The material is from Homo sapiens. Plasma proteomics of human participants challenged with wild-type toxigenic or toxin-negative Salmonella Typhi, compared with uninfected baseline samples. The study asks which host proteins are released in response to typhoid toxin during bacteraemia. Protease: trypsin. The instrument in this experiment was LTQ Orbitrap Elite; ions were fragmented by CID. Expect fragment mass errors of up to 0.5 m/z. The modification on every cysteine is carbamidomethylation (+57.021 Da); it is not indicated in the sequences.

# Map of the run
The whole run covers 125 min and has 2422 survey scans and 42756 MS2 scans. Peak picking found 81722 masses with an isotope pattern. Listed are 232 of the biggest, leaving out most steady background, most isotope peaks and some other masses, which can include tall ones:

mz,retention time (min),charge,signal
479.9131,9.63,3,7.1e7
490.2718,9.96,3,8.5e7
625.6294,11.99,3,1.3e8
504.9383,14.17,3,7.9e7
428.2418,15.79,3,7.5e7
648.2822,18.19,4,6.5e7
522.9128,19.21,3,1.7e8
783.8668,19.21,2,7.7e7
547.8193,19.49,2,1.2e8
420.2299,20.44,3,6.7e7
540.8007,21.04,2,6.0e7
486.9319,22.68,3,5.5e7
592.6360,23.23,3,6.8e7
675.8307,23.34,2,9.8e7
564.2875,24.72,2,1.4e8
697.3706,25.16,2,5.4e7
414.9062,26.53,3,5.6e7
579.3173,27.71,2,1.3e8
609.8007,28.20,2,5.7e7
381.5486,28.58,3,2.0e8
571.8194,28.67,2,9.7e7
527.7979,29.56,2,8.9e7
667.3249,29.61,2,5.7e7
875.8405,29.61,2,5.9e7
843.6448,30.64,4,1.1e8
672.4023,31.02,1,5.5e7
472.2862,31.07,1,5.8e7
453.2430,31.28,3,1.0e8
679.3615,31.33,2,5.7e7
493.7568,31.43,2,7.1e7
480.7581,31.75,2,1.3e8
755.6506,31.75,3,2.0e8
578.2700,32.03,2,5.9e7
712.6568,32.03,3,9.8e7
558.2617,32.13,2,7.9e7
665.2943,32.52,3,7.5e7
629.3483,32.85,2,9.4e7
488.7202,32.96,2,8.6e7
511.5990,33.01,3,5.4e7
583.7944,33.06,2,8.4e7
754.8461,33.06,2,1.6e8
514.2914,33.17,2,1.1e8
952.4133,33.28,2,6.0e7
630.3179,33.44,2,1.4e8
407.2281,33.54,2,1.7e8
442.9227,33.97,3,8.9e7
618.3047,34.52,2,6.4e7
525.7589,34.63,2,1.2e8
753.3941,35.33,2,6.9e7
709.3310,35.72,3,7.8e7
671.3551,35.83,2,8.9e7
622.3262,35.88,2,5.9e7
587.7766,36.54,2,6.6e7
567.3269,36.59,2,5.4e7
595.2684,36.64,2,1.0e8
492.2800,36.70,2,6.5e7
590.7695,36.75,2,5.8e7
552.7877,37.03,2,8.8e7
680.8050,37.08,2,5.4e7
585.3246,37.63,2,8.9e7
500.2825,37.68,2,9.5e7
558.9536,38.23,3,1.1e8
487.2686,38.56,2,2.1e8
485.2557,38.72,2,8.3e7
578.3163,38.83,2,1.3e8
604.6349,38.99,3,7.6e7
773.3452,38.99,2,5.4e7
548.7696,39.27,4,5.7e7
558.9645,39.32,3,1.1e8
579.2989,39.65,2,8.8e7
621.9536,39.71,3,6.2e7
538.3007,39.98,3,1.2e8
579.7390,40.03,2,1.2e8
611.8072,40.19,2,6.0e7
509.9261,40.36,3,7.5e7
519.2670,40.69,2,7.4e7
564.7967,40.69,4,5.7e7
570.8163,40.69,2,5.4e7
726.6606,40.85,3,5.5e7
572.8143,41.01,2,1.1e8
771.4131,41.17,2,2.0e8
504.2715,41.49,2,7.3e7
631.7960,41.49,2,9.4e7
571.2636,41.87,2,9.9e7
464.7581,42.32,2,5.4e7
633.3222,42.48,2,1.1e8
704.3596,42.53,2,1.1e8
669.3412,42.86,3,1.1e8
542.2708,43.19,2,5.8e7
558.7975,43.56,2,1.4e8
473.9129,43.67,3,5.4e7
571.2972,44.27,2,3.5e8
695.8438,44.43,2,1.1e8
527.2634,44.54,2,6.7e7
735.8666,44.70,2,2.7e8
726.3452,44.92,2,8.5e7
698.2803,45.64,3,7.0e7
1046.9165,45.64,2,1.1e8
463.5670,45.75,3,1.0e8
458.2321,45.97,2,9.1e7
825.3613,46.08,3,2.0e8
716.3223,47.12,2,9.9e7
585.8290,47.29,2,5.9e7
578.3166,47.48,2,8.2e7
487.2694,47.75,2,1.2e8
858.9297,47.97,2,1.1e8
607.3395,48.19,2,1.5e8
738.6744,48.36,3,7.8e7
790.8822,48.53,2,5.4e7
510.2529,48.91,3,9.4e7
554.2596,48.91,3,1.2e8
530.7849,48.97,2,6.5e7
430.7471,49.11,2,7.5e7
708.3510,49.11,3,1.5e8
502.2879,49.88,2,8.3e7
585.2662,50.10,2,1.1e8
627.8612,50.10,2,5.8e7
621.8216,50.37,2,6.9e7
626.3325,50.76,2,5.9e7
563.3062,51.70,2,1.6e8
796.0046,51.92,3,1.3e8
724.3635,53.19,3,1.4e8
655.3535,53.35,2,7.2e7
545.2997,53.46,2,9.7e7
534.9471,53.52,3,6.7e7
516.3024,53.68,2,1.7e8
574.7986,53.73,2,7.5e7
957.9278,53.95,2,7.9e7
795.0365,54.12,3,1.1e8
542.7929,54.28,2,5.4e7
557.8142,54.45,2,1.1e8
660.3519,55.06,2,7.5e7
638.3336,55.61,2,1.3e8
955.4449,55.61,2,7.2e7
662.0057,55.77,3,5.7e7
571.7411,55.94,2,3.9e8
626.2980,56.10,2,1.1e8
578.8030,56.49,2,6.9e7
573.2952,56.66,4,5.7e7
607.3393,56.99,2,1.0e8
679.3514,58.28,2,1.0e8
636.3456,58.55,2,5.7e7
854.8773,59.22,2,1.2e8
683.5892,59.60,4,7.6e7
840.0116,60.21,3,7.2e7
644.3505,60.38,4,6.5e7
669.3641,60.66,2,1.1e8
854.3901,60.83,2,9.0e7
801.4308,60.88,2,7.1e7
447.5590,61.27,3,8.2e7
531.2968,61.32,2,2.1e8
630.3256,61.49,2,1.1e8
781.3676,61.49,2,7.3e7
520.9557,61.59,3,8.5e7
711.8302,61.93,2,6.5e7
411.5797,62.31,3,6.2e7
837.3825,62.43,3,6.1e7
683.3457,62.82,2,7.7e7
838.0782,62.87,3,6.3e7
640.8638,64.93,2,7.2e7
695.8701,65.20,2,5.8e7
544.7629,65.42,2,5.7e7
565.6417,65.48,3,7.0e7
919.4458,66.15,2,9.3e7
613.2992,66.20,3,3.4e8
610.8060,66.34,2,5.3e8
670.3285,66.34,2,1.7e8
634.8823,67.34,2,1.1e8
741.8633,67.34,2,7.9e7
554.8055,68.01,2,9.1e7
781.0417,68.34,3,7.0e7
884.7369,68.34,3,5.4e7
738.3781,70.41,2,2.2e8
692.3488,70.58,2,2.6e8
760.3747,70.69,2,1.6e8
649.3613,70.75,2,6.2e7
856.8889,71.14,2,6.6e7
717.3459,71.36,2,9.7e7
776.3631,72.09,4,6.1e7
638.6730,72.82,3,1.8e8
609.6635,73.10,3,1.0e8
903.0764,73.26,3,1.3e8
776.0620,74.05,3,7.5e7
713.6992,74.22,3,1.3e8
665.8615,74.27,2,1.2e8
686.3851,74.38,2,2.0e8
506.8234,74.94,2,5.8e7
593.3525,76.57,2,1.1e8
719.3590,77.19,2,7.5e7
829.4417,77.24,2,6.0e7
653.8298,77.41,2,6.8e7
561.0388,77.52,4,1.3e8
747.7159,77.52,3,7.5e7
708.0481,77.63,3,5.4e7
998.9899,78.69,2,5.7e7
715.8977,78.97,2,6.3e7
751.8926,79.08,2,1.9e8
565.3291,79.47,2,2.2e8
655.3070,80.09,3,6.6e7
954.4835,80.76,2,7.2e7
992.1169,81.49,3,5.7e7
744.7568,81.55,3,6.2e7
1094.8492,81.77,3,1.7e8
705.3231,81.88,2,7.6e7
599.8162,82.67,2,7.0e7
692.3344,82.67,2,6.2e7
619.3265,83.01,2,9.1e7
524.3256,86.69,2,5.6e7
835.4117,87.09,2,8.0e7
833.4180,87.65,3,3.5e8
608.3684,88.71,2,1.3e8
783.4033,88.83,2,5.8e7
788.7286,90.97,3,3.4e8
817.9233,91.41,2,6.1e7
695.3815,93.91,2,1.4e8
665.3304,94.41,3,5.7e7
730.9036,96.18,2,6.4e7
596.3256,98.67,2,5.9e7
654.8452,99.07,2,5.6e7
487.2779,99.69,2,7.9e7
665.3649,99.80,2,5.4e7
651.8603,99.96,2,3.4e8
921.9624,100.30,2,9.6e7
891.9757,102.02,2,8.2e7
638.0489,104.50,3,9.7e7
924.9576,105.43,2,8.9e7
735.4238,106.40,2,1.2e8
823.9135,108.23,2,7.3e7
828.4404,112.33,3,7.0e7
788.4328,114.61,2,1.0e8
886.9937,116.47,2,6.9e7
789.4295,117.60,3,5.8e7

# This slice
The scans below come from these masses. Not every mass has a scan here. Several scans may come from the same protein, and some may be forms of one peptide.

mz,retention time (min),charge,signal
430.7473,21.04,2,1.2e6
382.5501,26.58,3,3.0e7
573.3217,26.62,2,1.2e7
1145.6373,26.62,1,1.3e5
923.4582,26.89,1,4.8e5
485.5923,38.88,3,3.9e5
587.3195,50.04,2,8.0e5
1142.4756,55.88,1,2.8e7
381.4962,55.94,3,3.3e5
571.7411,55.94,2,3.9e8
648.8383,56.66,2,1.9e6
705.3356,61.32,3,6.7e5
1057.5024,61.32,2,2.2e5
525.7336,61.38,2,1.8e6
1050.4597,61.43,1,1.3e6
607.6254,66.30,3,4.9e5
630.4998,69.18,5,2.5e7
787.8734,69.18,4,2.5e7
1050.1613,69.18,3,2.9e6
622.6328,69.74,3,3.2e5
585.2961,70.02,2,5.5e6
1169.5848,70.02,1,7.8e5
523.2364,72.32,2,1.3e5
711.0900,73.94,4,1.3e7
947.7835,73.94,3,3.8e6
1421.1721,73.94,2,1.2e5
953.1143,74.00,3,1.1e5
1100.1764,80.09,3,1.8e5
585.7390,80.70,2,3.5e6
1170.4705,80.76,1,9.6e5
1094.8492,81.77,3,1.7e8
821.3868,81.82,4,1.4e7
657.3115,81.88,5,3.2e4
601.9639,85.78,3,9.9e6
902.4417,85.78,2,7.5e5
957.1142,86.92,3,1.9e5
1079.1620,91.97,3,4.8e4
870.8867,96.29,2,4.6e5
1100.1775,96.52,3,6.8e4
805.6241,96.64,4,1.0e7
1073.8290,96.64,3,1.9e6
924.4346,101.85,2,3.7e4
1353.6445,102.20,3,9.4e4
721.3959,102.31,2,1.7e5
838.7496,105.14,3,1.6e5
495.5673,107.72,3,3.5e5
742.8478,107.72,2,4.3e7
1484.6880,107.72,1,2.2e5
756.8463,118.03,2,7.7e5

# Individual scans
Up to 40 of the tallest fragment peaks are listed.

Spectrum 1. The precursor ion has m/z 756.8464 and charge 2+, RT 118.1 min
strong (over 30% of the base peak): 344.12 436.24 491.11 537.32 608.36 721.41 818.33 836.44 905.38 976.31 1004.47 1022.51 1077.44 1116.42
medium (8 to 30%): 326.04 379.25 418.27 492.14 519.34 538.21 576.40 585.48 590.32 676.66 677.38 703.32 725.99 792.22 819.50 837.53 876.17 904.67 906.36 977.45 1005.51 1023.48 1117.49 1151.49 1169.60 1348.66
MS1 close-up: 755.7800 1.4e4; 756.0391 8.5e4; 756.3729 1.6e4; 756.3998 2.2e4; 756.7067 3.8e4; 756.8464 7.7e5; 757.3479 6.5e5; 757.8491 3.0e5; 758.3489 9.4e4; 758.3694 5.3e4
Identified fragments:
- y3 +TMK, 379.25
- y4 +G, 436.24
- y5 +T, 537.32
- y6 +A, 608.36
- y7 +L, 721.41
- y8 +D, 836.44
- y9 +W, 1022.51
- y10 +F, 1169.60
- y10 2+, 585.48
- b2 +[Formyl]-EW, 344.12
- b3 +F, 491.11
- b4 +W, 677.38
- b5 +D, 792.22
- b6 +L, 905.38
- b7 +A, 976.31
- b8 +T, 1077.44
- y4-H2O, 418.27
- y5-H2O, 519.34
- y6-H2O, 590.32
- y7-H2O, 703.32
- y10-H2O, 1151.49
- y10-H2O 2+, 576.40
- b2-H2O, 326.04
- b9-H2O, 1116.42
- b11-H2O, 1348.66
- b3 isotope, 492.14
- y5 isotope, 538.21
- y8 isotope, 837.53
- b6 isotope, 906.36
- b7 isotope, 977.45
- y9 isotope, 1023.48
- b9-H2O isotope, 1117.49
Candidate: [Formyl]-EWFWDLATGTMK
Posterior probability: 90%
From: Hemopexin (HPX, P02790)

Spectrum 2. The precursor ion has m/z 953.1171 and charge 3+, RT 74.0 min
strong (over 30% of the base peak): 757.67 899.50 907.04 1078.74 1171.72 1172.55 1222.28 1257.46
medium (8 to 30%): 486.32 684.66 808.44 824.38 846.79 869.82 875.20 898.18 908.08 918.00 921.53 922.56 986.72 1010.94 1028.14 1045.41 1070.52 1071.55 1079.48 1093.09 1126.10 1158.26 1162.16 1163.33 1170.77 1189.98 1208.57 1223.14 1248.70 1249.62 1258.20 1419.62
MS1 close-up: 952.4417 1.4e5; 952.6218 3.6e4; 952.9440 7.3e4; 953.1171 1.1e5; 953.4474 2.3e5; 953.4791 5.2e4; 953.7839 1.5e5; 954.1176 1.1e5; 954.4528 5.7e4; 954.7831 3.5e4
Identified fragments:
- y7, 824.38
- y15 2+, 907.04
- y17 2+ +EL, 1028.14
- y18 2+ +T, 1078.74
- y19 2+ +W, 1171.72
- y20 2+ +T, 1222.28
- y21 2+ +A, 1257.46
- b10, 1045.41
- b15 2+, 846.79
- y21-H2O 2+, 1248.70
Candidate: SGAQATWTELPWPHEKVDGALCM[Oxidation]EK
Posterior probability: 20%
Alternative assignments: SGAQATWTELPW[Oxidation]PHEKVDGALCMEK, probability 15%
Localization is not certain.
From: Hemopexin (HPX, P02790), if the peptide is right

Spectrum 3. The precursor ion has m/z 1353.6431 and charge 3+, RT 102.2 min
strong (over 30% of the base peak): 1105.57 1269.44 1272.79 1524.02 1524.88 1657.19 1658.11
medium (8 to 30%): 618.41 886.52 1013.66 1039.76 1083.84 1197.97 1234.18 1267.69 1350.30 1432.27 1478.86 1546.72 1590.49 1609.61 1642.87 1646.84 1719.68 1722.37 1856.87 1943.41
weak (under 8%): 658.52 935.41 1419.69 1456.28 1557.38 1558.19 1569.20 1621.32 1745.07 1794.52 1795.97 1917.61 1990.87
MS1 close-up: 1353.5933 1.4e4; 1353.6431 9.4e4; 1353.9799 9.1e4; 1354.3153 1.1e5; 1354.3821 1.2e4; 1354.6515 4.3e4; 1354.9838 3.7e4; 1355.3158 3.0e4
Identified fragments: none
Candidate: unknown

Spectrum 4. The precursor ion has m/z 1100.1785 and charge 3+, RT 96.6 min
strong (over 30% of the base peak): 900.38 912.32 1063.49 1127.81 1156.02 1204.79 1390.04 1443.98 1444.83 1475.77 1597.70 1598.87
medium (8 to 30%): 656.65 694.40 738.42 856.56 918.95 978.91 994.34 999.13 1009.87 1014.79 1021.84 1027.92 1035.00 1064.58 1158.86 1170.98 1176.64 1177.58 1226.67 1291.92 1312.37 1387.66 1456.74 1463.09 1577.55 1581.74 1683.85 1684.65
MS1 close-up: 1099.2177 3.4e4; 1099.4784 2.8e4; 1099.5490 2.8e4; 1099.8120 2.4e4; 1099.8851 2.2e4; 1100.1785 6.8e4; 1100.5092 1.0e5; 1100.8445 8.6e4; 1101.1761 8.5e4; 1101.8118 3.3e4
Identified fragments:
- y7, 900.38
- y8 +Y, 1063.49
- y9 +L, 1176.64
- y11 +PN, 1387.66
- y11 2+, 694.40
- y13 +H[Oxidation]G, 1597.70
- y15 2+ +LI, 912.32
- y16 2+ +Y, 994.34
- y19 2+ +PGL, 1127.81
- y20 2+ +G, 1156.02
- y27 3+, 1014.79
- b15, 1475.77
- b15 2+, 738.42
- b27 2+, 1463.09
- b17-H2O, 1683.85
- b18-H2O 2+, 918.95
- y8 isotope, 1064.58
- y13 isotope, 1598.87
Candidate: SLGPNSCSANGPGLYLIH[Oxidation]GPNLYCYSDVEK
Posterior probability: 35%
Alternative assignments: SLGPNSCSANGP[Oxidation]GLYLIHGPNLYCYSDVEK, probability 5%
Localization is not certain.
From: Hemopexin (HPX, P02790), if the peptide is right

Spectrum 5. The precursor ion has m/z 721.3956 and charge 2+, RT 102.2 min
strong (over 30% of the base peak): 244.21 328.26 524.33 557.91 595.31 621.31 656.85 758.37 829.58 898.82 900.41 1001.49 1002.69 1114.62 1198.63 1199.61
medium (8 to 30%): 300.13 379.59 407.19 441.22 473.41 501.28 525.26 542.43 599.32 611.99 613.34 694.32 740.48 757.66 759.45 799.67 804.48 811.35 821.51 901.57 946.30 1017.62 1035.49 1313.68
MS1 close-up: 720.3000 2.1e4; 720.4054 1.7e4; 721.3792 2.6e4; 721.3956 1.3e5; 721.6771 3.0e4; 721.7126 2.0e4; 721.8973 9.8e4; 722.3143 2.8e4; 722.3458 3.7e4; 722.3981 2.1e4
Identified fragments:
- y2 +PK, 244.21
- y3 +Y, 407.19
- y5 +TL, 621.31
- y6 +H, 758.37
- y6 2+, 379.59
- y7 +A, 829.58
- y8 +A, 900.41
- y9 +T, 1001.49
- y9 2+, 501.28
- y10 +L, 1114.62
- y10 2+, 557.91
- b2 +[Formyl]-WI, 328.26
- b3 +L, 441.22
- b4 +T, 542.43
- b5 +A, 613.34
- b7 +AH, 821.51
- b9 +TL, 1035.49
- b10 +Y, 1198.63
- y6-H2O, 740.48
- y7-H2O, 811.35
- b4-H2O, 524.33
- b5-H2O, 595.31
- b9-H2O, 1017.62
- a2, 300.13
- y6 isotope, 759.45
- y8 isotope, 901.57
- b10 isotope, 1199.61
Candidate: [Formyl]-WILTAAHTLYPK
Posterior probability: 70%
Alternative assignments: [Formyl]-WILTAAHTIYPK, probability 15%
Leucine and isoleucine cannot be told apart here.
From: Complement C1r subcomponent (C1R, P00736) (or a close relative)

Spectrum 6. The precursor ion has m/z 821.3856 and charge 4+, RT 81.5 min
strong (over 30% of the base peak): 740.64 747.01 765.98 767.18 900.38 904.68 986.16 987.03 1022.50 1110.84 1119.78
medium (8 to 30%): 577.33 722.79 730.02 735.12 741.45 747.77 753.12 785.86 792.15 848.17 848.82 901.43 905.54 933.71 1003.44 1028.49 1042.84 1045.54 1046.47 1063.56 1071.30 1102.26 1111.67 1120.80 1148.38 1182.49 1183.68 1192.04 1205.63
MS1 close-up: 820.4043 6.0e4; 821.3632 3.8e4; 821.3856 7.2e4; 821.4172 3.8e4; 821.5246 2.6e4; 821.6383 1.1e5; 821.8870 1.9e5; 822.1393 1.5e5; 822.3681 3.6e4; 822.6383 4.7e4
Identified fragments:
- y5, 577.33
- y6 +Y, 740.64
- y7 +C, 900.38
- y8 +Y, 1063.56
- y12 2+, 722.79
- y14 2+ +IH, 848.17
- y15 2+ +L, 904.68
- y16 2+ +Y, 986.16
- y17 2+ +L, 1042.84
- y18 2+ +G, 1071.30
- y19 2+ +P, 1119.78
- y19 3+, 747.01
- y20 2+ +G, 1148.38
- y20 3+, 765.98
- b22 2+, 1110.84
- b23 2+ +Y, 1192.04
- b13-NH3, 1182.49
- b16-H2O 2+, 785.86
- b11-NH3 or y28 3+, 1028.49
- y6 isotope, 741.45
- y7 isotope, 901.43
Candidate: SLGPNSCSANGPGLYLIHGPNLYCYSDVEK
Posterior probability: 90%
From: Hemopexin (HPX, P02790)

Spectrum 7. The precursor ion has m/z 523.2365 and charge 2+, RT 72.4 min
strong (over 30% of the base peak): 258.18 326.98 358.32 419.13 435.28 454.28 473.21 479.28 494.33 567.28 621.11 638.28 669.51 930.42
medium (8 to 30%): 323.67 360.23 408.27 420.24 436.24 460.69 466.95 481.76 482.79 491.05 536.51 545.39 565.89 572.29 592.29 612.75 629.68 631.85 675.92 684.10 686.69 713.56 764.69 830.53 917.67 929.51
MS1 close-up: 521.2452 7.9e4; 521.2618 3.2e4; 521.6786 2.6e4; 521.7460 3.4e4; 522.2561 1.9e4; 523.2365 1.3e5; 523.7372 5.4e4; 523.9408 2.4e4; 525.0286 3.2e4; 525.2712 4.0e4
Identified fragments:
- y3 +TCK, 408.27
- y4 +A, 479.28
- y5 +I, 592.29
- b3 +[Formyl]-DYF, 454.28
- b4 +I, 567.28
- b5 +A, 638.28
Candidate: [Formyl]-DYFIATCK
Posterior probability: 40%
From: Complement C1r subcomponent (C1R, P00736), if the peptide is right

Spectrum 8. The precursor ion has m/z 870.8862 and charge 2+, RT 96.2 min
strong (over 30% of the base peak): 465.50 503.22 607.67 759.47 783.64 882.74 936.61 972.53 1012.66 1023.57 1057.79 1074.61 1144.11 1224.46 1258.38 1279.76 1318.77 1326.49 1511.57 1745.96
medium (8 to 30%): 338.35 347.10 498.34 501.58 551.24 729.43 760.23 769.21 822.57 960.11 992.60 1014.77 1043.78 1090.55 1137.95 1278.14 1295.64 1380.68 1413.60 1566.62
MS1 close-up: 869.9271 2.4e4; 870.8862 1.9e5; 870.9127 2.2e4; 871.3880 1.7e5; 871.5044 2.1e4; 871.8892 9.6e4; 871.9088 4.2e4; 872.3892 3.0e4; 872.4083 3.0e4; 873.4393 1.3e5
Identified fragments:
- y6, 769.21
- y7 +L, 882.74
- b4, 503.22
- b9, 972.53
- b14, 1566.62
- y3 or a3, 347.10
Candidate: [Formyl]-GECQAEGVLFFQGDR
Posterior probability: 40%
From: Hemopexin (HPX, P02790), if the peptide is right

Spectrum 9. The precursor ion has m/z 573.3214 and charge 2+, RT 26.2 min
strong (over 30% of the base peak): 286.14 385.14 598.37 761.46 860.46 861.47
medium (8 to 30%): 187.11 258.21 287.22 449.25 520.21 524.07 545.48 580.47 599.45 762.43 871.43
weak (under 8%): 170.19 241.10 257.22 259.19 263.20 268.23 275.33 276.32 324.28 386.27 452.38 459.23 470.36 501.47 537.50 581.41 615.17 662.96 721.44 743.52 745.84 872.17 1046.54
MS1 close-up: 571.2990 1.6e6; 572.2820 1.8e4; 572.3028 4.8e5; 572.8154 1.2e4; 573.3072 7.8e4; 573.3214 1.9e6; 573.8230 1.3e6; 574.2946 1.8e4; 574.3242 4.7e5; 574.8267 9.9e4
Identified fragments:
- y2 +KK, 275.33
- y5 +PPE, 598.37
- y6 +Y, 761.46
- y7 +V, 860.46
- y8 +W, 1046.54
- y8 2+, 524.07
- b2 +VW, 286.14
- b3 +V, 385.14
- b7, 871.43
- y2-H2O, 257.22
- y6-H2O, 743.52
- b2-H2O, 268.23
- a4, 520.21
- a2 or y2-NH3, 258.21
- y5 isotope, 599.45
- y6 isotope, 762.43
- y7 isotope, 861.47
Candidate: VWVYPPEKK
Posterior probability: 99%
From: Hemopexin (HPX, P02790)

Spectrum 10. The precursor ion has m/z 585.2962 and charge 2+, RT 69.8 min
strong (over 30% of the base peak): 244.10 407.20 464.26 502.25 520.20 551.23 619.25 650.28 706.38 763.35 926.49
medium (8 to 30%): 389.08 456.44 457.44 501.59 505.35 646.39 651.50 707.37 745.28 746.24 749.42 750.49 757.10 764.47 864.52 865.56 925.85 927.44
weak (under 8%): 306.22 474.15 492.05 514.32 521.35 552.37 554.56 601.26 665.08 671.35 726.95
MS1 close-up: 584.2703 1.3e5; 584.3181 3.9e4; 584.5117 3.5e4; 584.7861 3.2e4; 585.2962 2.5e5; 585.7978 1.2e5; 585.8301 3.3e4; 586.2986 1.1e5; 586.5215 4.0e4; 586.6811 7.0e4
Identified fragments:
- y2 +PK, 244.10
- y3 +Y, 407.20
- y4 +G, 464.26
- y5 +S, 551.23
- y6 +V, 650.28
- y8 +TL, 864.52
- y9 2+ +Y, 514.32
- b3 +[Formyl]-GGY, 306.22
- b5 +TL, 520.20
- b6 +V, 619.25
- b7 +S, 706.38
- b9 +GY, 926.49
- y9-H2O 2+, 505.35
- b4-H2O, 389.08
- b5-H2O, 502.25
- b6-H2O, 601.26
- b8-H2O, 745.28
- y7 or b8, 763.35
- b5 isotope, 521.35
- y5 isotope, 552.37
- b7 isotope, 707.37
- b8-H2O isotope, 746.24
- y8 isotope, 865.56
- b9 isotope, 927.44
Candidate: [Formyl]-GGYTLVSGYPK
Posterior probability: 85%
From: Hemopexin (HPX, P02790)

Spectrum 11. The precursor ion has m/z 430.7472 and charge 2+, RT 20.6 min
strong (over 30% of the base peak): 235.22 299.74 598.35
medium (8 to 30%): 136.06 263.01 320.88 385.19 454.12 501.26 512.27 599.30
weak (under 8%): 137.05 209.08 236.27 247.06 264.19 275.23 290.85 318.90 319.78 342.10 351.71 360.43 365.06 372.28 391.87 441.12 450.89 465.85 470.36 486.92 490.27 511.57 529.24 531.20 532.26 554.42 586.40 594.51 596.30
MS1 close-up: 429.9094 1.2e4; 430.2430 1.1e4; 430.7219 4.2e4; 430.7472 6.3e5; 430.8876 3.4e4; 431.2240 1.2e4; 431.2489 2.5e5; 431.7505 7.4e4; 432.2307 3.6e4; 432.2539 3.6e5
Against scan 9, the neutral mass is about 285.15 Da lighter. Recurring here: that scan's y2 and y5. Shifted by that mass: scan 9's b7 to 586.40 (b5 here).
Identified fragments:
- y2 +KK, 275.23
- y4 +PE, 501.26
- y5 +P, 598.35
- y5 2+, 299.74
- b2 +VY, 263.01
- b5 +PPE, 586.40
- b3-H2O, 342.10
- a2, 235.22
- imm Y, 136.06
- y5 isotope, 599.30
Candidate: VYPPEKK
Posterior probability: 80%
From: Hemopexin (HPX, P02790), if the peptide is right

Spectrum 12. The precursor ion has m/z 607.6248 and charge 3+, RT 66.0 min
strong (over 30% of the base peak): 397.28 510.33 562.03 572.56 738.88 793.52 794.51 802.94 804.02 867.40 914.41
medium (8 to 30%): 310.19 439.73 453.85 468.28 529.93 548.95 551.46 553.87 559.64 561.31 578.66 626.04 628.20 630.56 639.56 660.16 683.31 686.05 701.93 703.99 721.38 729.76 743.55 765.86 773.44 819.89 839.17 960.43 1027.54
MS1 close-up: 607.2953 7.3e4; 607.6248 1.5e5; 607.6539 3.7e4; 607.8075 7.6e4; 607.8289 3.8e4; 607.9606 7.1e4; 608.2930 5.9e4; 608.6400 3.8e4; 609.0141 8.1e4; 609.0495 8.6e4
Identified fragments: none
Candidate: none found

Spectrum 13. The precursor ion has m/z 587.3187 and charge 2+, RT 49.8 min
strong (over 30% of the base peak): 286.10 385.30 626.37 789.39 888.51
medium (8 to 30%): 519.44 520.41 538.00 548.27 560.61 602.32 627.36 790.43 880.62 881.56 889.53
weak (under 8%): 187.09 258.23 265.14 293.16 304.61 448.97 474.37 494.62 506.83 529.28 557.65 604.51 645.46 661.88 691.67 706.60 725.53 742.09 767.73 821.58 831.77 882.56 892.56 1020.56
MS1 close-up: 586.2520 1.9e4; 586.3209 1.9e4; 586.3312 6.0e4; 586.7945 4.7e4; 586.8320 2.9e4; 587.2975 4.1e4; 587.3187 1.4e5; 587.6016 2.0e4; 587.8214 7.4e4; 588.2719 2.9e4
Against scan 9, the neutral mass is about 27.99 Da heavier. Recurring here: that scan's b2 and b3. Moved by the same mass, divided by the ion's charge: scan 9's y5 to 626.37, y6 to 789.39, y7 to 888.51, y8 2+ to 538.00.
Identified fragments:
- y4, 529.28
- y4 2+, 265.14
- y5 +P, 626.37
- y6 +Y, 789.39
- y7 +V, 888.51
- y8 2+ +W, 538.00
- b2 +VW, 286.10
- b3 +V, 385.30
- b4 +Y, 548.27
- b5 +P, 645.46
- a2, 258.23
- y6 isotope, 790.43
- y7 isotope, 889.53
Candidate: VWVYPPEK[Formyl]K
Posterior probability: 85%
From: Hemopexin (HPX, P02790)

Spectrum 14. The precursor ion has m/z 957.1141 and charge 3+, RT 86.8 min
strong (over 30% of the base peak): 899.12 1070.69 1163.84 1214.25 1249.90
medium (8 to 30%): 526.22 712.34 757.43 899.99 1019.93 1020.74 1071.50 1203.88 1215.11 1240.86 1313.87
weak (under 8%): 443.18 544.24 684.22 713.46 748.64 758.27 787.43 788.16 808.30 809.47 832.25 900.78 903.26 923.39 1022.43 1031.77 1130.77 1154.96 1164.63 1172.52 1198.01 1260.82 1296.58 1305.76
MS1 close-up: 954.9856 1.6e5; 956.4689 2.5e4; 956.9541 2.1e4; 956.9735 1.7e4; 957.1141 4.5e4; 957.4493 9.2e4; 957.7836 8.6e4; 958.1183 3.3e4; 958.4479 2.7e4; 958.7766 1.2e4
Identified fragments:
- y7, 808.30
- y8 +D, 923.39
- y9 +V, 1022.43
- y13 2+, 757.43
- y15 2+ +PW, 899.12
- y17 2+ +EL, 1019.93
- y18 2+ +T, 1070.69
- y19 2+ +W, 1163.84
- y20 2+ +T, 1214.25
- y21 2+ +A, 1249.90
- y22 2+ +Q, 1313.87
- b5, 443.18
- b6 +T, 544.24
- b18 2+, 1031.77
- y21-H2O 2+, 1240.86
- b6-H2O, 526.22
- b7-H2O, 712.34
- b7-H2O isotope, 713.46
Candidate: [Formyl]-SGAQATWTELPWPHEKVDGALCMEK
Posterior probability: 30%
Alternative assignments: S[Formyl]GAQATWTELPWPHEKVDGALCMEK, probability 5%
Localization is not certain.
From: Hemopexin (HPX, P02790), if the peptide is right

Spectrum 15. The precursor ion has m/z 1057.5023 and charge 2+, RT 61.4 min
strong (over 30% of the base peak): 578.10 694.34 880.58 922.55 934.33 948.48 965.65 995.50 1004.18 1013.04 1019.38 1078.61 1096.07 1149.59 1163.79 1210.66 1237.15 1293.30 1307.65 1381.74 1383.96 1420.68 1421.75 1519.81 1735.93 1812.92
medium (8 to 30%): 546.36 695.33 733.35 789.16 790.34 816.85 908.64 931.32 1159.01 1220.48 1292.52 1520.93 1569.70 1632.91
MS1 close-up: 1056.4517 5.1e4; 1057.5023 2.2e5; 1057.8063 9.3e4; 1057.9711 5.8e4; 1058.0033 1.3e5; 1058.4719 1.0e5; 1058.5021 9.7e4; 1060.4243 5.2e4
Identified fragments:
- y7, 733.35
- y11, 1149.59
- y12 +A, 1220.48
- y13 +S, 1307.65
- y14 +L, 1420.68
- y15 +V, 1519.81
- y16 +L, 1632.91
- y18 2+ +PH, 934.33
- b6, 694.34
- b9 +LSA, 965.65
- b10 +L, 1078.61
- b13 +TSD, 1381.74
- b19 2+, 1013.04
- y16 2+ or b15 2+, 816.85
- b6 isotope, 695.33
- y14 isotope, 1421.75
- y15 isotope, 1520.93
Candidate: CSPHLVLSALTSDNHGATYA
Posterior probability: 99%
From: Hemopexin (HPX, P02790)

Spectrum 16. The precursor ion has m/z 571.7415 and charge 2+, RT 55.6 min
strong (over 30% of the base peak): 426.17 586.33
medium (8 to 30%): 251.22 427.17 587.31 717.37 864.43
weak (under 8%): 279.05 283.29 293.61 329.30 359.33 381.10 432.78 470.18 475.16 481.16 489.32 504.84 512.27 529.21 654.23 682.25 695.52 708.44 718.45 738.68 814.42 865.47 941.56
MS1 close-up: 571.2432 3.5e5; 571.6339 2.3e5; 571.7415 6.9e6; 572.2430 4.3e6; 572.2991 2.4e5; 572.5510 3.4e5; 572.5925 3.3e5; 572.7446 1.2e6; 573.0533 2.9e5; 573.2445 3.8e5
Identified fragments:
- y3 +PGR, 329.30
- y5 +PC, 586.33
- y5 2+, 293.61
- y6 +M, 717.37
- y6 2+, 359.33
- y7 +F, 864.43
- y7 2+, 432.78
- b2 +DY, 279.05
- b3 +F, 426.17
- b6 +MPC, 814.42
- a2, 251.22
- a4, 529.21
- b3 isotope, 427.17
- y5 isotope, 587.31
- y6 isotope, 718.45
- y7 isotope, 865.47
Candidate: DYFMPCPGR
Posterior probability: 99%
From: Hemopexin (HPX, P02790)

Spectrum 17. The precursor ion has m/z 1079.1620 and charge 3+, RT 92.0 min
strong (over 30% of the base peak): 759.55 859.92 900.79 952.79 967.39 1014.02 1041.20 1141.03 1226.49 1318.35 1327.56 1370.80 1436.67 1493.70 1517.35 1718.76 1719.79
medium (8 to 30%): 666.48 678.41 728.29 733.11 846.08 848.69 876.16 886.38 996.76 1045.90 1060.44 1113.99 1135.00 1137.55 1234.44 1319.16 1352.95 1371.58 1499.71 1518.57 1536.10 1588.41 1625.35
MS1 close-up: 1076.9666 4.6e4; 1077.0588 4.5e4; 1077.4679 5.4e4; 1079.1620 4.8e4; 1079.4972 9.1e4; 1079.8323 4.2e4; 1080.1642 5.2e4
Identified fragments:
- y5, 678.41
- y8 +AAF, 967.39
- y13, 1436.67
- y14 +G, 1493.70
- y16 +PQ, 1718.76
- y16 2+, 859.92
- y17 2+ +W, 952.79
- y22 2+, 1226.49
- y23 2+ +W[Oxidation], 1327.56
- y24 2+ +S, 1370.80
- y27 3+ +GWH, 1041.20
- b11 2+, 666.48
- b12 2+ +W, 759.55
- b15 2+ +PQG, 900.79
- b20 2+, 1135.00
- b12-H2O, 1499.71
- b27-H2O 2+, 1536.10
- y16 isotope, 1719.79
Candidate: DGWHSW[Oxidation]PIAHQWPQGPSAVDAAFSWEEK
Posterior probability: 20%
Alternative assignments: DGW[Oxidation]HSWPIAHQWPQGPSAVDAAFSWEEK, probability 5%
Localization is not certain.
From: Hemopexin (HPX, P02790), if the peptide is right

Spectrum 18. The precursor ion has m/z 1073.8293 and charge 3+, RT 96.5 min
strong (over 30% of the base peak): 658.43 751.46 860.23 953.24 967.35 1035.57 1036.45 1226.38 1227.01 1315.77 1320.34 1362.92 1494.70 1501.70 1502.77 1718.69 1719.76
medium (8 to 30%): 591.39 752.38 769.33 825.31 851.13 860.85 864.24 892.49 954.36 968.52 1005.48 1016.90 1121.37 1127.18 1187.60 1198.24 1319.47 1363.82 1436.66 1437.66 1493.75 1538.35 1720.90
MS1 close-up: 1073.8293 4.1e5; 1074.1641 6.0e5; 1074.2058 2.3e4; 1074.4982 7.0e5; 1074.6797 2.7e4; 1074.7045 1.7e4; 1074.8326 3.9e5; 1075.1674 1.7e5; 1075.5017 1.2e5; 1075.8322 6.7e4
Identified fragments:
- y6, 825.31
- y8 +AA, 967.35
- y13, 1436.66
- y14 +G, 1493.75
- y16 +PQ, 1718.69
- y16 2+, 860.23
- y17 2+ +W, 953.24
- y18 2+ +Q, 1016.90
- y20 2+ +AH, 1121.37
- y22 2+ +PI, 1226.38
- y23 2+ +W, 1319.47
- y24 2+ +S, 1362.92
- y27 3+ +GWH, 1035.57
- b6, 769.33
- b10, 1187.60
- b11 2+ +Q, 658.43
- b12 +W, 1501.70
- b12 2+, 751.46
- b14 2+ +PQ, 864.24
- b15 2+ +G, 892.49
- b20 2+, 1127.18
- b22 2+ +AA, 1198.24
- y16-H2O 2+, 851.13
- y4 or y10 2+, 591.39
- y13 isotope, 1437.66
- b12 isotope, 1502.77
Candidate: DGWHSWPIAHQWPQGPSAVDAAFSWEEK
Posterior probability: 90%
From: Hemopexin (HPX, P02790)

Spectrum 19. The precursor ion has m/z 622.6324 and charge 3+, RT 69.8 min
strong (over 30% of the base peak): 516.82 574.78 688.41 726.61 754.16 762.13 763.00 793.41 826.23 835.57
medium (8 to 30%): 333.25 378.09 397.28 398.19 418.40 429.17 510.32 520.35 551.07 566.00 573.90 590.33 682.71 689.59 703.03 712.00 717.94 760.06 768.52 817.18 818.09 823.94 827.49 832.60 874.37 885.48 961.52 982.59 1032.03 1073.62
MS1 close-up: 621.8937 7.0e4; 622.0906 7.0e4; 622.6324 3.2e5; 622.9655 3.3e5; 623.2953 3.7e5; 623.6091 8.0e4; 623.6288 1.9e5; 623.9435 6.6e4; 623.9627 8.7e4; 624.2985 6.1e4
Identified fragments:
- y4, 510.32
- y6 +PW, 793.41
- y11 2+, 726.61
- y12 2+ +A, 762.13
- y13 2+ +Q, 826.23
- y13 3+, 551.07
- y14 3+ +A, 574.78
- b10, 1073.62
- b5-H2O or y6 2+, 397.28
Candidate: SGAQAT[Formyl]WTELPWPHEK
Posterior probability: 25%
Alternative assignments: SGAQATWT[Formyl]ELPWPHEK, probability 10%
Localization is not certain.
From: Hemopexin (HPX, P02790), if the peptide is right

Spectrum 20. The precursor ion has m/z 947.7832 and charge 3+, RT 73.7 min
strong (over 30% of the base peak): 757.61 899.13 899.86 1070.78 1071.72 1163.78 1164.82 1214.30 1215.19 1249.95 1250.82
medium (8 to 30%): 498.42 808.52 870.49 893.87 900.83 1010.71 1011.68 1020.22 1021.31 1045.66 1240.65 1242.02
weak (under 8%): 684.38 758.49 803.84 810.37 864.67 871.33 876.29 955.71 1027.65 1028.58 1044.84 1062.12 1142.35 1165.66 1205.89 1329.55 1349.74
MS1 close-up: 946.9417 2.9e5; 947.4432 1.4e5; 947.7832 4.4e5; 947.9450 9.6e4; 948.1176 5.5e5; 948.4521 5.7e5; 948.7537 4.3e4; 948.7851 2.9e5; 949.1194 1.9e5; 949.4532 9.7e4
Identified fragments:
- y7, 808.52
- y13 2+, 757.61
- y15 2+ +PW, 899.13
- y16 2+ +L, 955.71
- y17 2+ +E, 1020.22
- y18 2+ +T, 1070.78
- y19 2+ +W, 1163.78
- y20 2+ +T, 1214.30
- y21 2+ +A, 1249.95
- y22 3+ +Q, 876.29
- y23 3+ +A, 899.86
- b10, 1045.66
- b11 +P, 1142.35
- y21-H2O 2+, 1240.65
- b6-H2O, 498.42
- b7-H2O, 684.38
Candidate: SGAQATWTELPWPHEKVDGALCMEK
Posterior probability: 90%
From: Hemopexin (HPX, P02790)

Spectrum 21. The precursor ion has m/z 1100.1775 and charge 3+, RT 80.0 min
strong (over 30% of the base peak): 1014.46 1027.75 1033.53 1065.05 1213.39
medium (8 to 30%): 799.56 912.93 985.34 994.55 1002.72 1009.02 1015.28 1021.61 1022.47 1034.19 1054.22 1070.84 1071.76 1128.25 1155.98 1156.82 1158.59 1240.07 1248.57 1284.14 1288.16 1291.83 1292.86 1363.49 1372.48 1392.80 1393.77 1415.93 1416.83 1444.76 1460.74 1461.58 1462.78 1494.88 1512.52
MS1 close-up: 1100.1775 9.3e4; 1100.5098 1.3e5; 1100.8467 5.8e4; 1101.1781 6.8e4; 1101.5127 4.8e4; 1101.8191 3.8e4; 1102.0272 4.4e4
Identified fragments:
- y12, 1444.76
- y20 2+, 1155.98
- y21 2+ +N, 1213.39
- y22 2+ +A, 1248.57
- y24 2+ +CS, 1372.48
- y25 2+ +S, 1415.93
- y27 3+ +PN, 1014.46
- b27 2+, 1462.78
- y28 3+ or y17-H2O 2+, 1033.53
- b12 or y9-H2O, 1158.59
- b28 2+ or y27-H2O 2+, 1512.52
Candidate: SLGPNSCSANGP[Oxidation]GLYLIHGPNLYCYSDVEK
Posterior probability: 25%
Alternative assignments: SLGPNSCSANGPGLYLIHGP[Oxidation]NLYCYSDVEK, probability 5%
Localization is not certain.
From: Hemopexin (HPX, P02790), if the peptide is right

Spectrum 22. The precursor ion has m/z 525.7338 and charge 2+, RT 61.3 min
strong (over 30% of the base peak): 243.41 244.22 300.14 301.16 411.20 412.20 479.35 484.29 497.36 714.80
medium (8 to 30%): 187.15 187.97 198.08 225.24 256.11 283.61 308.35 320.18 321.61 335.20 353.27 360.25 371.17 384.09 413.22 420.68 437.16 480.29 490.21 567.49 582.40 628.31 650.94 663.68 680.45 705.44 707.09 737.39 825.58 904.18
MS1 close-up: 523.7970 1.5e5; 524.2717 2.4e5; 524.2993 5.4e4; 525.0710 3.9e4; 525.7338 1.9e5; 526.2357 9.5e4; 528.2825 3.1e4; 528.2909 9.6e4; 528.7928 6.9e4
Identified fragments:
- y4, 567.49
- y5 +L, 680.45
- b2 +[Formyl]-VD, 243.41
- b3 +G, 300.14
- b4 +A, 371.17
- b5 +L, 484.29
- b2-H2O, 225.24
- b4-H2O, 353.27
Candidate: [Formyl]-VDGALCMEK
Posterior probability: 90%
From: Hemopexin (HPX, P02790)

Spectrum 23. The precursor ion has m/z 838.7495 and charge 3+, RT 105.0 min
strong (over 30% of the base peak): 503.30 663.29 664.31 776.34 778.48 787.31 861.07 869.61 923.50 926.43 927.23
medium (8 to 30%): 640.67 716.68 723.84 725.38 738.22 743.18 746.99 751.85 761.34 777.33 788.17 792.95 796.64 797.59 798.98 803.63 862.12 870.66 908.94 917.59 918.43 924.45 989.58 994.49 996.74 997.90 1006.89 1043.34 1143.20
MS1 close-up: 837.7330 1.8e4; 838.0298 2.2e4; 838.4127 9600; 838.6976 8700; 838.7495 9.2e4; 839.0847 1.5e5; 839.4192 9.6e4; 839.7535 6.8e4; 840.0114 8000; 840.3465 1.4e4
Identified fragments:
- y5, 503.30
- y6 +C, 663.29
- y7 +I, 776.34
- y8 +F, 923.50
- y9 +A, 994.49
- y12 2+ +VDA, 640.67
- b14 2+, 725.38
- b15 2+ +A, 761.34
- b16 2+ +A, 796.64
- b18 2+ +FI, 926.43
- b19 2+ +C, 1006.89
- b17-H2O 2+, 861.07
- b18-H2O 2+, 917.59
- y6 isotope, 664.31
- y7 isotope, 777.33
- y8 isotope, 924.45
Candidate: EVGTP[Oxidation]HGIILDSVDAAFICPGSSR
Posterior probability: 20%
Alternative assignments: EVGTPH[Oxidation]GIILDSVDAAFICPGSSR, probability 15%
Localization is not certain.
From: Hemopexin (HPX, P02790), if the peptide is right

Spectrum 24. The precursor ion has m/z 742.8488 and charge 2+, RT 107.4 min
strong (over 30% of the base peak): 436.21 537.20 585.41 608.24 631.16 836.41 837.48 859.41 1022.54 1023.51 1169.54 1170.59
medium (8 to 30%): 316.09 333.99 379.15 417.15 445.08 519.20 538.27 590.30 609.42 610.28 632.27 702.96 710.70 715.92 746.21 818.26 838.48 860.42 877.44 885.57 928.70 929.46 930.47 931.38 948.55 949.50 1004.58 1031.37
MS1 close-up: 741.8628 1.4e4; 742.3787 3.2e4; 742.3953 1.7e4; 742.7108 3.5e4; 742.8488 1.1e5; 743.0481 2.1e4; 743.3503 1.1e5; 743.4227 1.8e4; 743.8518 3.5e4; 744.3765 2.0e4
Compared with scan 1, this peptide measures about 28.00 Da lighter. The peaks in common include scan 1's y3, y4, y5, y6, y8, y9, y10 and y10 2+. Moved by the same mass: that scan's b2 to 316.09, b6 to 877.44, b7 to 948.55.
Identified fragments:
- y3 +TMK, 379.15
- y4 +G, 436.21
- y5 +T, 537.20
- y6 +A, 608.24
- y8 +DL, 836.41
- y9 +W, 1022.54
- y10 +F, 1169.54
- y10 2+, 585.41
- b2 +EW, 316.09
- b6, 877.44
- b7 +A, 948.55
- y5-H2O, 519.20
- y6-H2O, 590.30
- b3-H2O, 445.08
- b4-H2O, 631.16
- b5-H2O, 746.21
- b6-H2O, 859.41
- b7-H2O, 930.47
- b8-H2O, 1031.37
- y5 isotope, 538.27
- y6 isotope, 609.42
- b4-H2O isotope, 632.27
- y8 isotope, 837.48
- b7-H2O isotope, 931.38
- y9 isotope, 1023.51
- y10 isotope, 1170.59
Candidate: EWFWDLATGTMK
Posterior probability: 99%
From: Hemopexin (HPX, P02790)

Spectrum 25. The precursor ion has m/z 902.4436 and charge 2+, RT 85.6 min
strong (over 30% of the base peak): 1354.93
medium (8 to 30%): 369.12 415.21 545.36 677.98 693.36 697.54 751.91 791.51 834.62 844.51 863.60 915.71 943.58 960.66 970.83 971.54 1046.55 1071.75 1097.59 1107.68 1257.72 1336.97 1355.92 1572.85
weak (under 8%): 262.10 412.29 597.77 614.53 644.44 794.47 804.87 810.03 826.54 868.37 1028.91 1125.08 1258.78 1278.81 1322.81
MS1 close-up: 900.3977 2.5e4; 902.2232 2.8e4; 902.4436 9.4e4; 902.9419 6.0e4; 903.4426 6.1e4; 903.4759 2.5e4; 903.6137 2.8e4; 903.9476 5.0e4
Identified fragments:
- y3 +HGR, 369.12
- y6 +TNI, 697.54
- y9 +QVF, 1071.75
- y10 +W, 1257.72
- y11 +P, 1354.93
- y11 2+, 677.98
- b8, 960.66
- b9 +F, 1107.68
- b11 +TN, 1322.81
- b13 +IH, 1572.85
- y7-H2O, 826.54
- y7 or b7-NH3, 844.51
- y8 or b8-NH3, 943.58
- y10 isotope, 1258.78
- y11 isotope, 1355.92
Candidate: MGNFPWQVFTNIHGR
Posterior probability: 99%
From: Complement C1r subcomponent (C1R, P00736)

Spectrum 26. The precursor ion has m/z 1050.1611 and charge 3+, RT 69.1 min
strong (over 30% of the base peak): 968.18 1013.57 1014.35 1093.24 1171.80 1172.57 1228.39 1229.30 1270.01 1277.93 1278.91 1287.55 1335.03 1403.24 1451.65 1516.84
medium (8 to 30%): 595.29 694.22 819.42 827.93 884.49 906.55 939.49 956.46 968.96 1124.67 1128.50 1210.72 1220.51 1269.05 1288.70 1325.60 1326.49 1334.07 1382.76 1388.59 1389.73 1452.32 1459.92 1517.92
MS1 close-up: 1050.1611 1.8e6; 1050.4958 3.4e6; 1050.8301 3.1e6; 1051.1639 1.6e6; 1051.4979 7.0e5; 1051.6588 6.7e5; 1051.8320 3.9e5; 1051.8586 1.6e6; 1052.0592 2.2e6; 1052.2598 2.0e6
Identified fragments:
- y6, 819.42
- y7 +S, 906.55
- y9 +AF, 1124.67
- y10 +Y, 1287.55
- y11 +T, 1388.59
- y12 +A, 1459.92
- y13 +G, 1516.84
- y15 2+ +NH, 884.49
- y20 2+, 1128.50
- y21 2+ +S, 1171.80
- y22 2+ +L, 1228.39
- y23 2+ +V, 1277.93
- y24 2+ +L, 1334.07
- y26 2+ +PH, 1451.65
- y26 3+, 968.18
- b5, 595.29
- b6 +V, 694.22
- y10 isotope, 1288.70
- y11 isotope, 1389.73
- y13 isotope, 1517.92
Candidate: CSPHLVLSALTSDNHGATYAFSGTHYWR
Posterior probability: 99%
From: Hemopexin (HPX, P02790)

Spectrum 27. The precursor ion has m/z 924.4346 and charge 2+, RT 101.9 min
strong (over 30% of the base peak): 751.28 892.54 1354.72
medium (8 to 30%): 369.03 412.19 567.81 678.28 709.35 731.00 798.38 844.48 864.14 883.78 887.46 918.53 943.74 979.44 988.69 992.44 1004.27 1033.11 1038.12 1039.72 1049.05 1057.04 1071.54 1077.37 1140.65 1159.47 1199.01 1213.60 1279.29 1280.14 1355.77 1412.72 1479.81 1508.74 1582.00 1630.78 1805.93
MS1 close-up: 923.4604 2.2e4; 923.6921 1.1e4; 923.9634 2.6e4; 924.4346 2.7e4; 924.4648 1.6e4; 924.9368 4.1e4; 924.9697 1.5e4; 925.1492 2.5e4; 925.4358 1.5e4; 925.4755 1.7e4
Identified fragments:
- y3 +HGR, 369.03
- y7, 844.48
- y8 +V, 943.74
- y9 +Q, 1071.54
- y11 +PW, 1354.72
- y11 2+, 678.28
- y12 2+ +F, 751.28
- b8, 1004.27
- b12, 1479.81
- b7-H2O, 887.46
- y11 isotope, 1355.77
Candidate: [Formyl]-M[Oxidation]GNFPWQVFTNIHGR
Posterior probability: 35%
From: Complement C1r subcomponent (C1R, P00736), if the peptide is right

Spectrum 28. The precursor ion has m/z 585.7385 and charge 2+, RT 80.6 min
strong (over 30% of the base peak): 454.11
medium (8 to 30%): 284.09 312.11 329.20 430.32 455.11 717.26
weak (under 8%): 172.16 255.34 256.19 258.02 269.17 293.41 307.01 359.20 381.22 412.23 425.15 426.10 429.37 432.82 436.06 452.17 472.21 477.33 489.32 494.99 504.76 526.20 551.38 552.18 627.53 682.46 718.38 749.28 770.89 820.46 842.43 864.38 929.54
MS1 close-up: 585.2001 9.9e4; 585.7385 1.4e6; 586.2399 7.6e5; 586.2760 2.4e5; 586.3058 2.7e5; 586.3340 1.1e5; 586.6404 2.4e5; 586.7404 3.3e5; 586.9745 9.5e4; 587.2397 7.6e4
Relative to scan 16, the neutral mass is about 27.99 Da heavier. Recurring here: scan 16's y3, y6 and y6 2+. Moved by the same mass: scan 16's b2 to 307.01, b3 to 454.11.
Identified fragments:
- y3 +PGR, 329.20
- y4 +C, 489.32
- y6 +MP, 717.26
- y6 2+, 359.20
- b2 +[Formyl]-DY, 307.01
- b3 +F, 454.11
- y3-NH3, 312.11
- y4-NH3, 472.21
- b3-H2O, 436.06
- a3, 426.10
- b3 isotope, 455.11
- y6 isotope, 718.38
Candidate: [Formyl]-DYFMPCPGR
Posterior probability: 90%
From: Hemopexin (HPX, P02790)

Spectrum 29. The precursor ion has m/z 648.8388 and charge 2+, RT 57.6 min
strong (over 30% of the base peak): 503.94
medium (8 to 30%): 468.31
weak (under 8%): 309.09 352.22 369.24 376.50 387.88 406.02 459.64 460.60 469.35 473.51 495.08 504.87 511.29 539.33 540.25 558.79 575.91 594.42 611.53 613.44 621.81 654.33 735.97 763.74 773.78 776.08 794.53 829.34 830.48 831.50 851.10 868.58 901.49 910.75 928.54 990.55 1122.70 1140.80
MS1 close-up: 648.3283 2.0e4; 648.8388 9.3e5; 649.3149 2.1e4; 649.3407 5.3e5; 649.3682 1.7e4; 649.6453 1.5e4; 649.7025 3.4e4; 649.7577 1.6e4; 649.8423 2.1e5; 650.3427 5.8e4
Identified fragments:
- y3 +PPR, 369.24
- y4 +V, 468.31
- y6 +GE, 654.33
- y9 2+ +PVR, 503.94
- b7, 829.34
- b8 +V, 928.54
- b7 isotope, 830.48
Candidate: [Formyl]-FDPVRGEVPPR
Posterior probability: 80%
From: Hemopexin (HPX, P02790), if the peptide is right

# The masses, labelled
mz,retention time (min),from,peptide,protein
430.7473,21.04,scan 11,VYPPEKK (uncertain),"HPX, if the peptide is right"
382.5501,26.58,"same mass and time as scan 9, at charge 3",VWVYPPEKK,HPX
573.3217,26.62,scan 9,VWVYPPEKK,HPX
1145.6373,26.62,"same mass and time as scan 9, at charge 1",VWVYPPEKK,HPX
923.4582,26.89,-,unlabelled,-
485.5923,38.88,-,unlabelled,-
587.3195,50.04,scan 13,VWVYPPEK[Formyl]K,HPX
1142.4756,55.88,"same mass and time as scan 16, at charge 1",DYFMPCPGR,HPX
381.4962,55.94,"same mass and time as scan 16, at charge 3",DYFMPCPGR,HPX
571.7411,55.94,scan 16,DYFMPCPGR,HPX
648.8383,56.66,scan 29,[Formyl]-FDPVRGEVPPR (uncertain),"HPX, if the peptide is right"
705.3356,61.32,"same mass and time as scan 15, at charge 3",CSPHLVLSALTSDNHGATYA,HPX
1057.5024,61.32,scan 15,CSPHLVLSALTSDNHGATYA,HPX
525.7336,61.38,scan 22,[Formyl]-VDGALCMEK,HPX
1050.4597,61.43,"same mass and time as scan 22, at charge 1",[Formyl]-VDGALCMEK,HPX
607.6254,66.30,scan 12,unlabelled,-
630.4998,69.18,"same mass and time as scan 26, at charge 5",CSPHLVLSALTSDNHGATYAFSGTHYWR,HPX
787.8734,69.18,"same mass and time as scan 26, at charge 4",CSPHLVLSALTSDNHGATYAFSGTHYWR,HPX
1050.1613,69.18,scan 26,CSPHLVLSALTSDNHGATYAFSGTHYWR,HPX
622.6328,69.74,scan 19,SGAQAT[Formyl]WTELPWPHEK (only a guess),"HPX, if the peptide is right"
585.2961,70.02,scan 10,[Formyl]-GGYTLVSGYPK,HPX
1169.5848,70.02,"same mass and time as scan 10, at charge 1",[Formyl]-GGYTLVSGYPK,HPX
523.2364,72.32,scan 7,[Formyl]-DYFIATCK (only a guess),"C1R, if the peptide is right"
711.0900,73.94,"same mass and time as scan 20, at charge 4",SGAQATWTELPWPHEKVDGALCMEK,HPX
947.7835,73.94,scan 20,SGAQATWTELPWPHEKVDGALCMEK,HPX
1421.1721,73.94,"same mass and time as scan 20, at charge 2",SGAQATWTELPWPHEKVDGALCMEK,HPX
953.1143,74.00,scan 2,SGAQATWTELPWPHEKVDGALCM[Oxidation]EK (only a guess),"HPX, if the peptide is right"
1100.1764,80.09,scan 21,SLGPNSCSANGP[Oxidation]GLYLIHGPNLYCYSDVEK (only a guess),"HPX, if the peptide is right"
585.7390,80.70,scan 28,[Formyl]-DYFMPCPGR,HPX
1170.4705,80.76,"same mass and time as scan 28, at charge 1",[Formyl]-DYFMPCPGR,HPX
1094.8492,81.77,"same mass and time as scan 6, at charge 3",SLGPNSCSANGPGLYLIHGPNLYCYSDVEK,HPX
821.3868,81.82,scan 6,SLGPNSCSANGPGLYLIHGPNLYCYSDVEK,HPX
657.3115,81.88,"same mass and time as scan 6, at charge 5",SLGPNSCSANGPGLYLIHGPNLYCYSDVEK,HPX
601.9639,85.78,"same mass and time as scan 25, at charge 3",MGNFPWQVFTNIHGR,C1R
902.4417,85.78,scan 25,MGNFPWQVFTNIHGR,C1R
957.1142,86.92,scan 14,[Formyl]-SGAQATWTELPWPHEKVDGALCMEK (only a guess),"HPX, if the peptide is right"
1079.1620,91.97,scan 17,DGWHSW[Oxidation]PIAHQWPQGPSAVDAAFSWEEK (only a guess),"HPX, if the peptide is right"
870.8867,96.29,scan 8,[Formyl]-GECQAEGVLFFQGDR (only a guess),"HPX, if the peptide is right"
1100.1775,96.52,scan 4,SLGPNSCSANGPGLYLIH[Oxidation]GPNLYCYSDVEK (only a guess),"HPX, if the peptide is right"
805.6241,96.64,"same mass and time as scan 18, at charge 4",DGWHSWPIAHQWPQGPSAVDAAFSWEEK,HPX
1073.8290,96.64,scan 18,DGWHSWPIAHQWPQGPSAVDAAFSWEEK,HPX
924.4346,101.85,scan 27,[Formyl]-M[Oxidation]GNFPWQVFTNIHGR (only a guess),"C1R, if the peptide is right"
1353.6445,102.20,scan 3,unlabelled,-
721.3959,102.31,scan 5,[Formyl]-WILTAAHTLYPK (I or L uncertain),C1R (or a close relative)
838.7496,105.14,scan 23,EVGTP[Oxidation]HGIILDSVDAAFICPGSSR (only a guess),"HPX, if the peptide is right"
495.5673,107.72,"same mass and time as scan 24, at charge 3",EWFWDLATGTMK,HPX
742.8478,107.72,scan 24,EWFWDLATGTMK,HPX
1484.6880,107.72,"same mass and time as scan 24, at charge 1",EWFWDLATGTMK,HPX
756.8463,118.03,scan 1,[Formyl]-EWFWDLATGTMK,HPX

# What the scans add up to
- Scans 1, 6, 9, 10, 13, 15, 16, 18, 20, 22, 24, 26 and 28: 10 peptides of Hemopexin (HPX, P02790). These scans cover residues 116-124, 167-178, 226-234, 257-284, 290-317, 333-343 and 387-441 of its 462 residues. Scans 2, 4, 8, 11, 14, 17, 19, 21, 23 and 29 may belong here too.
- Scans 5 and 25: 2 peptides of Complement C1r subcomponent (C1R, P00736). These scans cover residues 472-486 and 496-507 of its 705 residues. 1 of the peptides could also come from a close relative. Scans 7 and 27 may belong here too.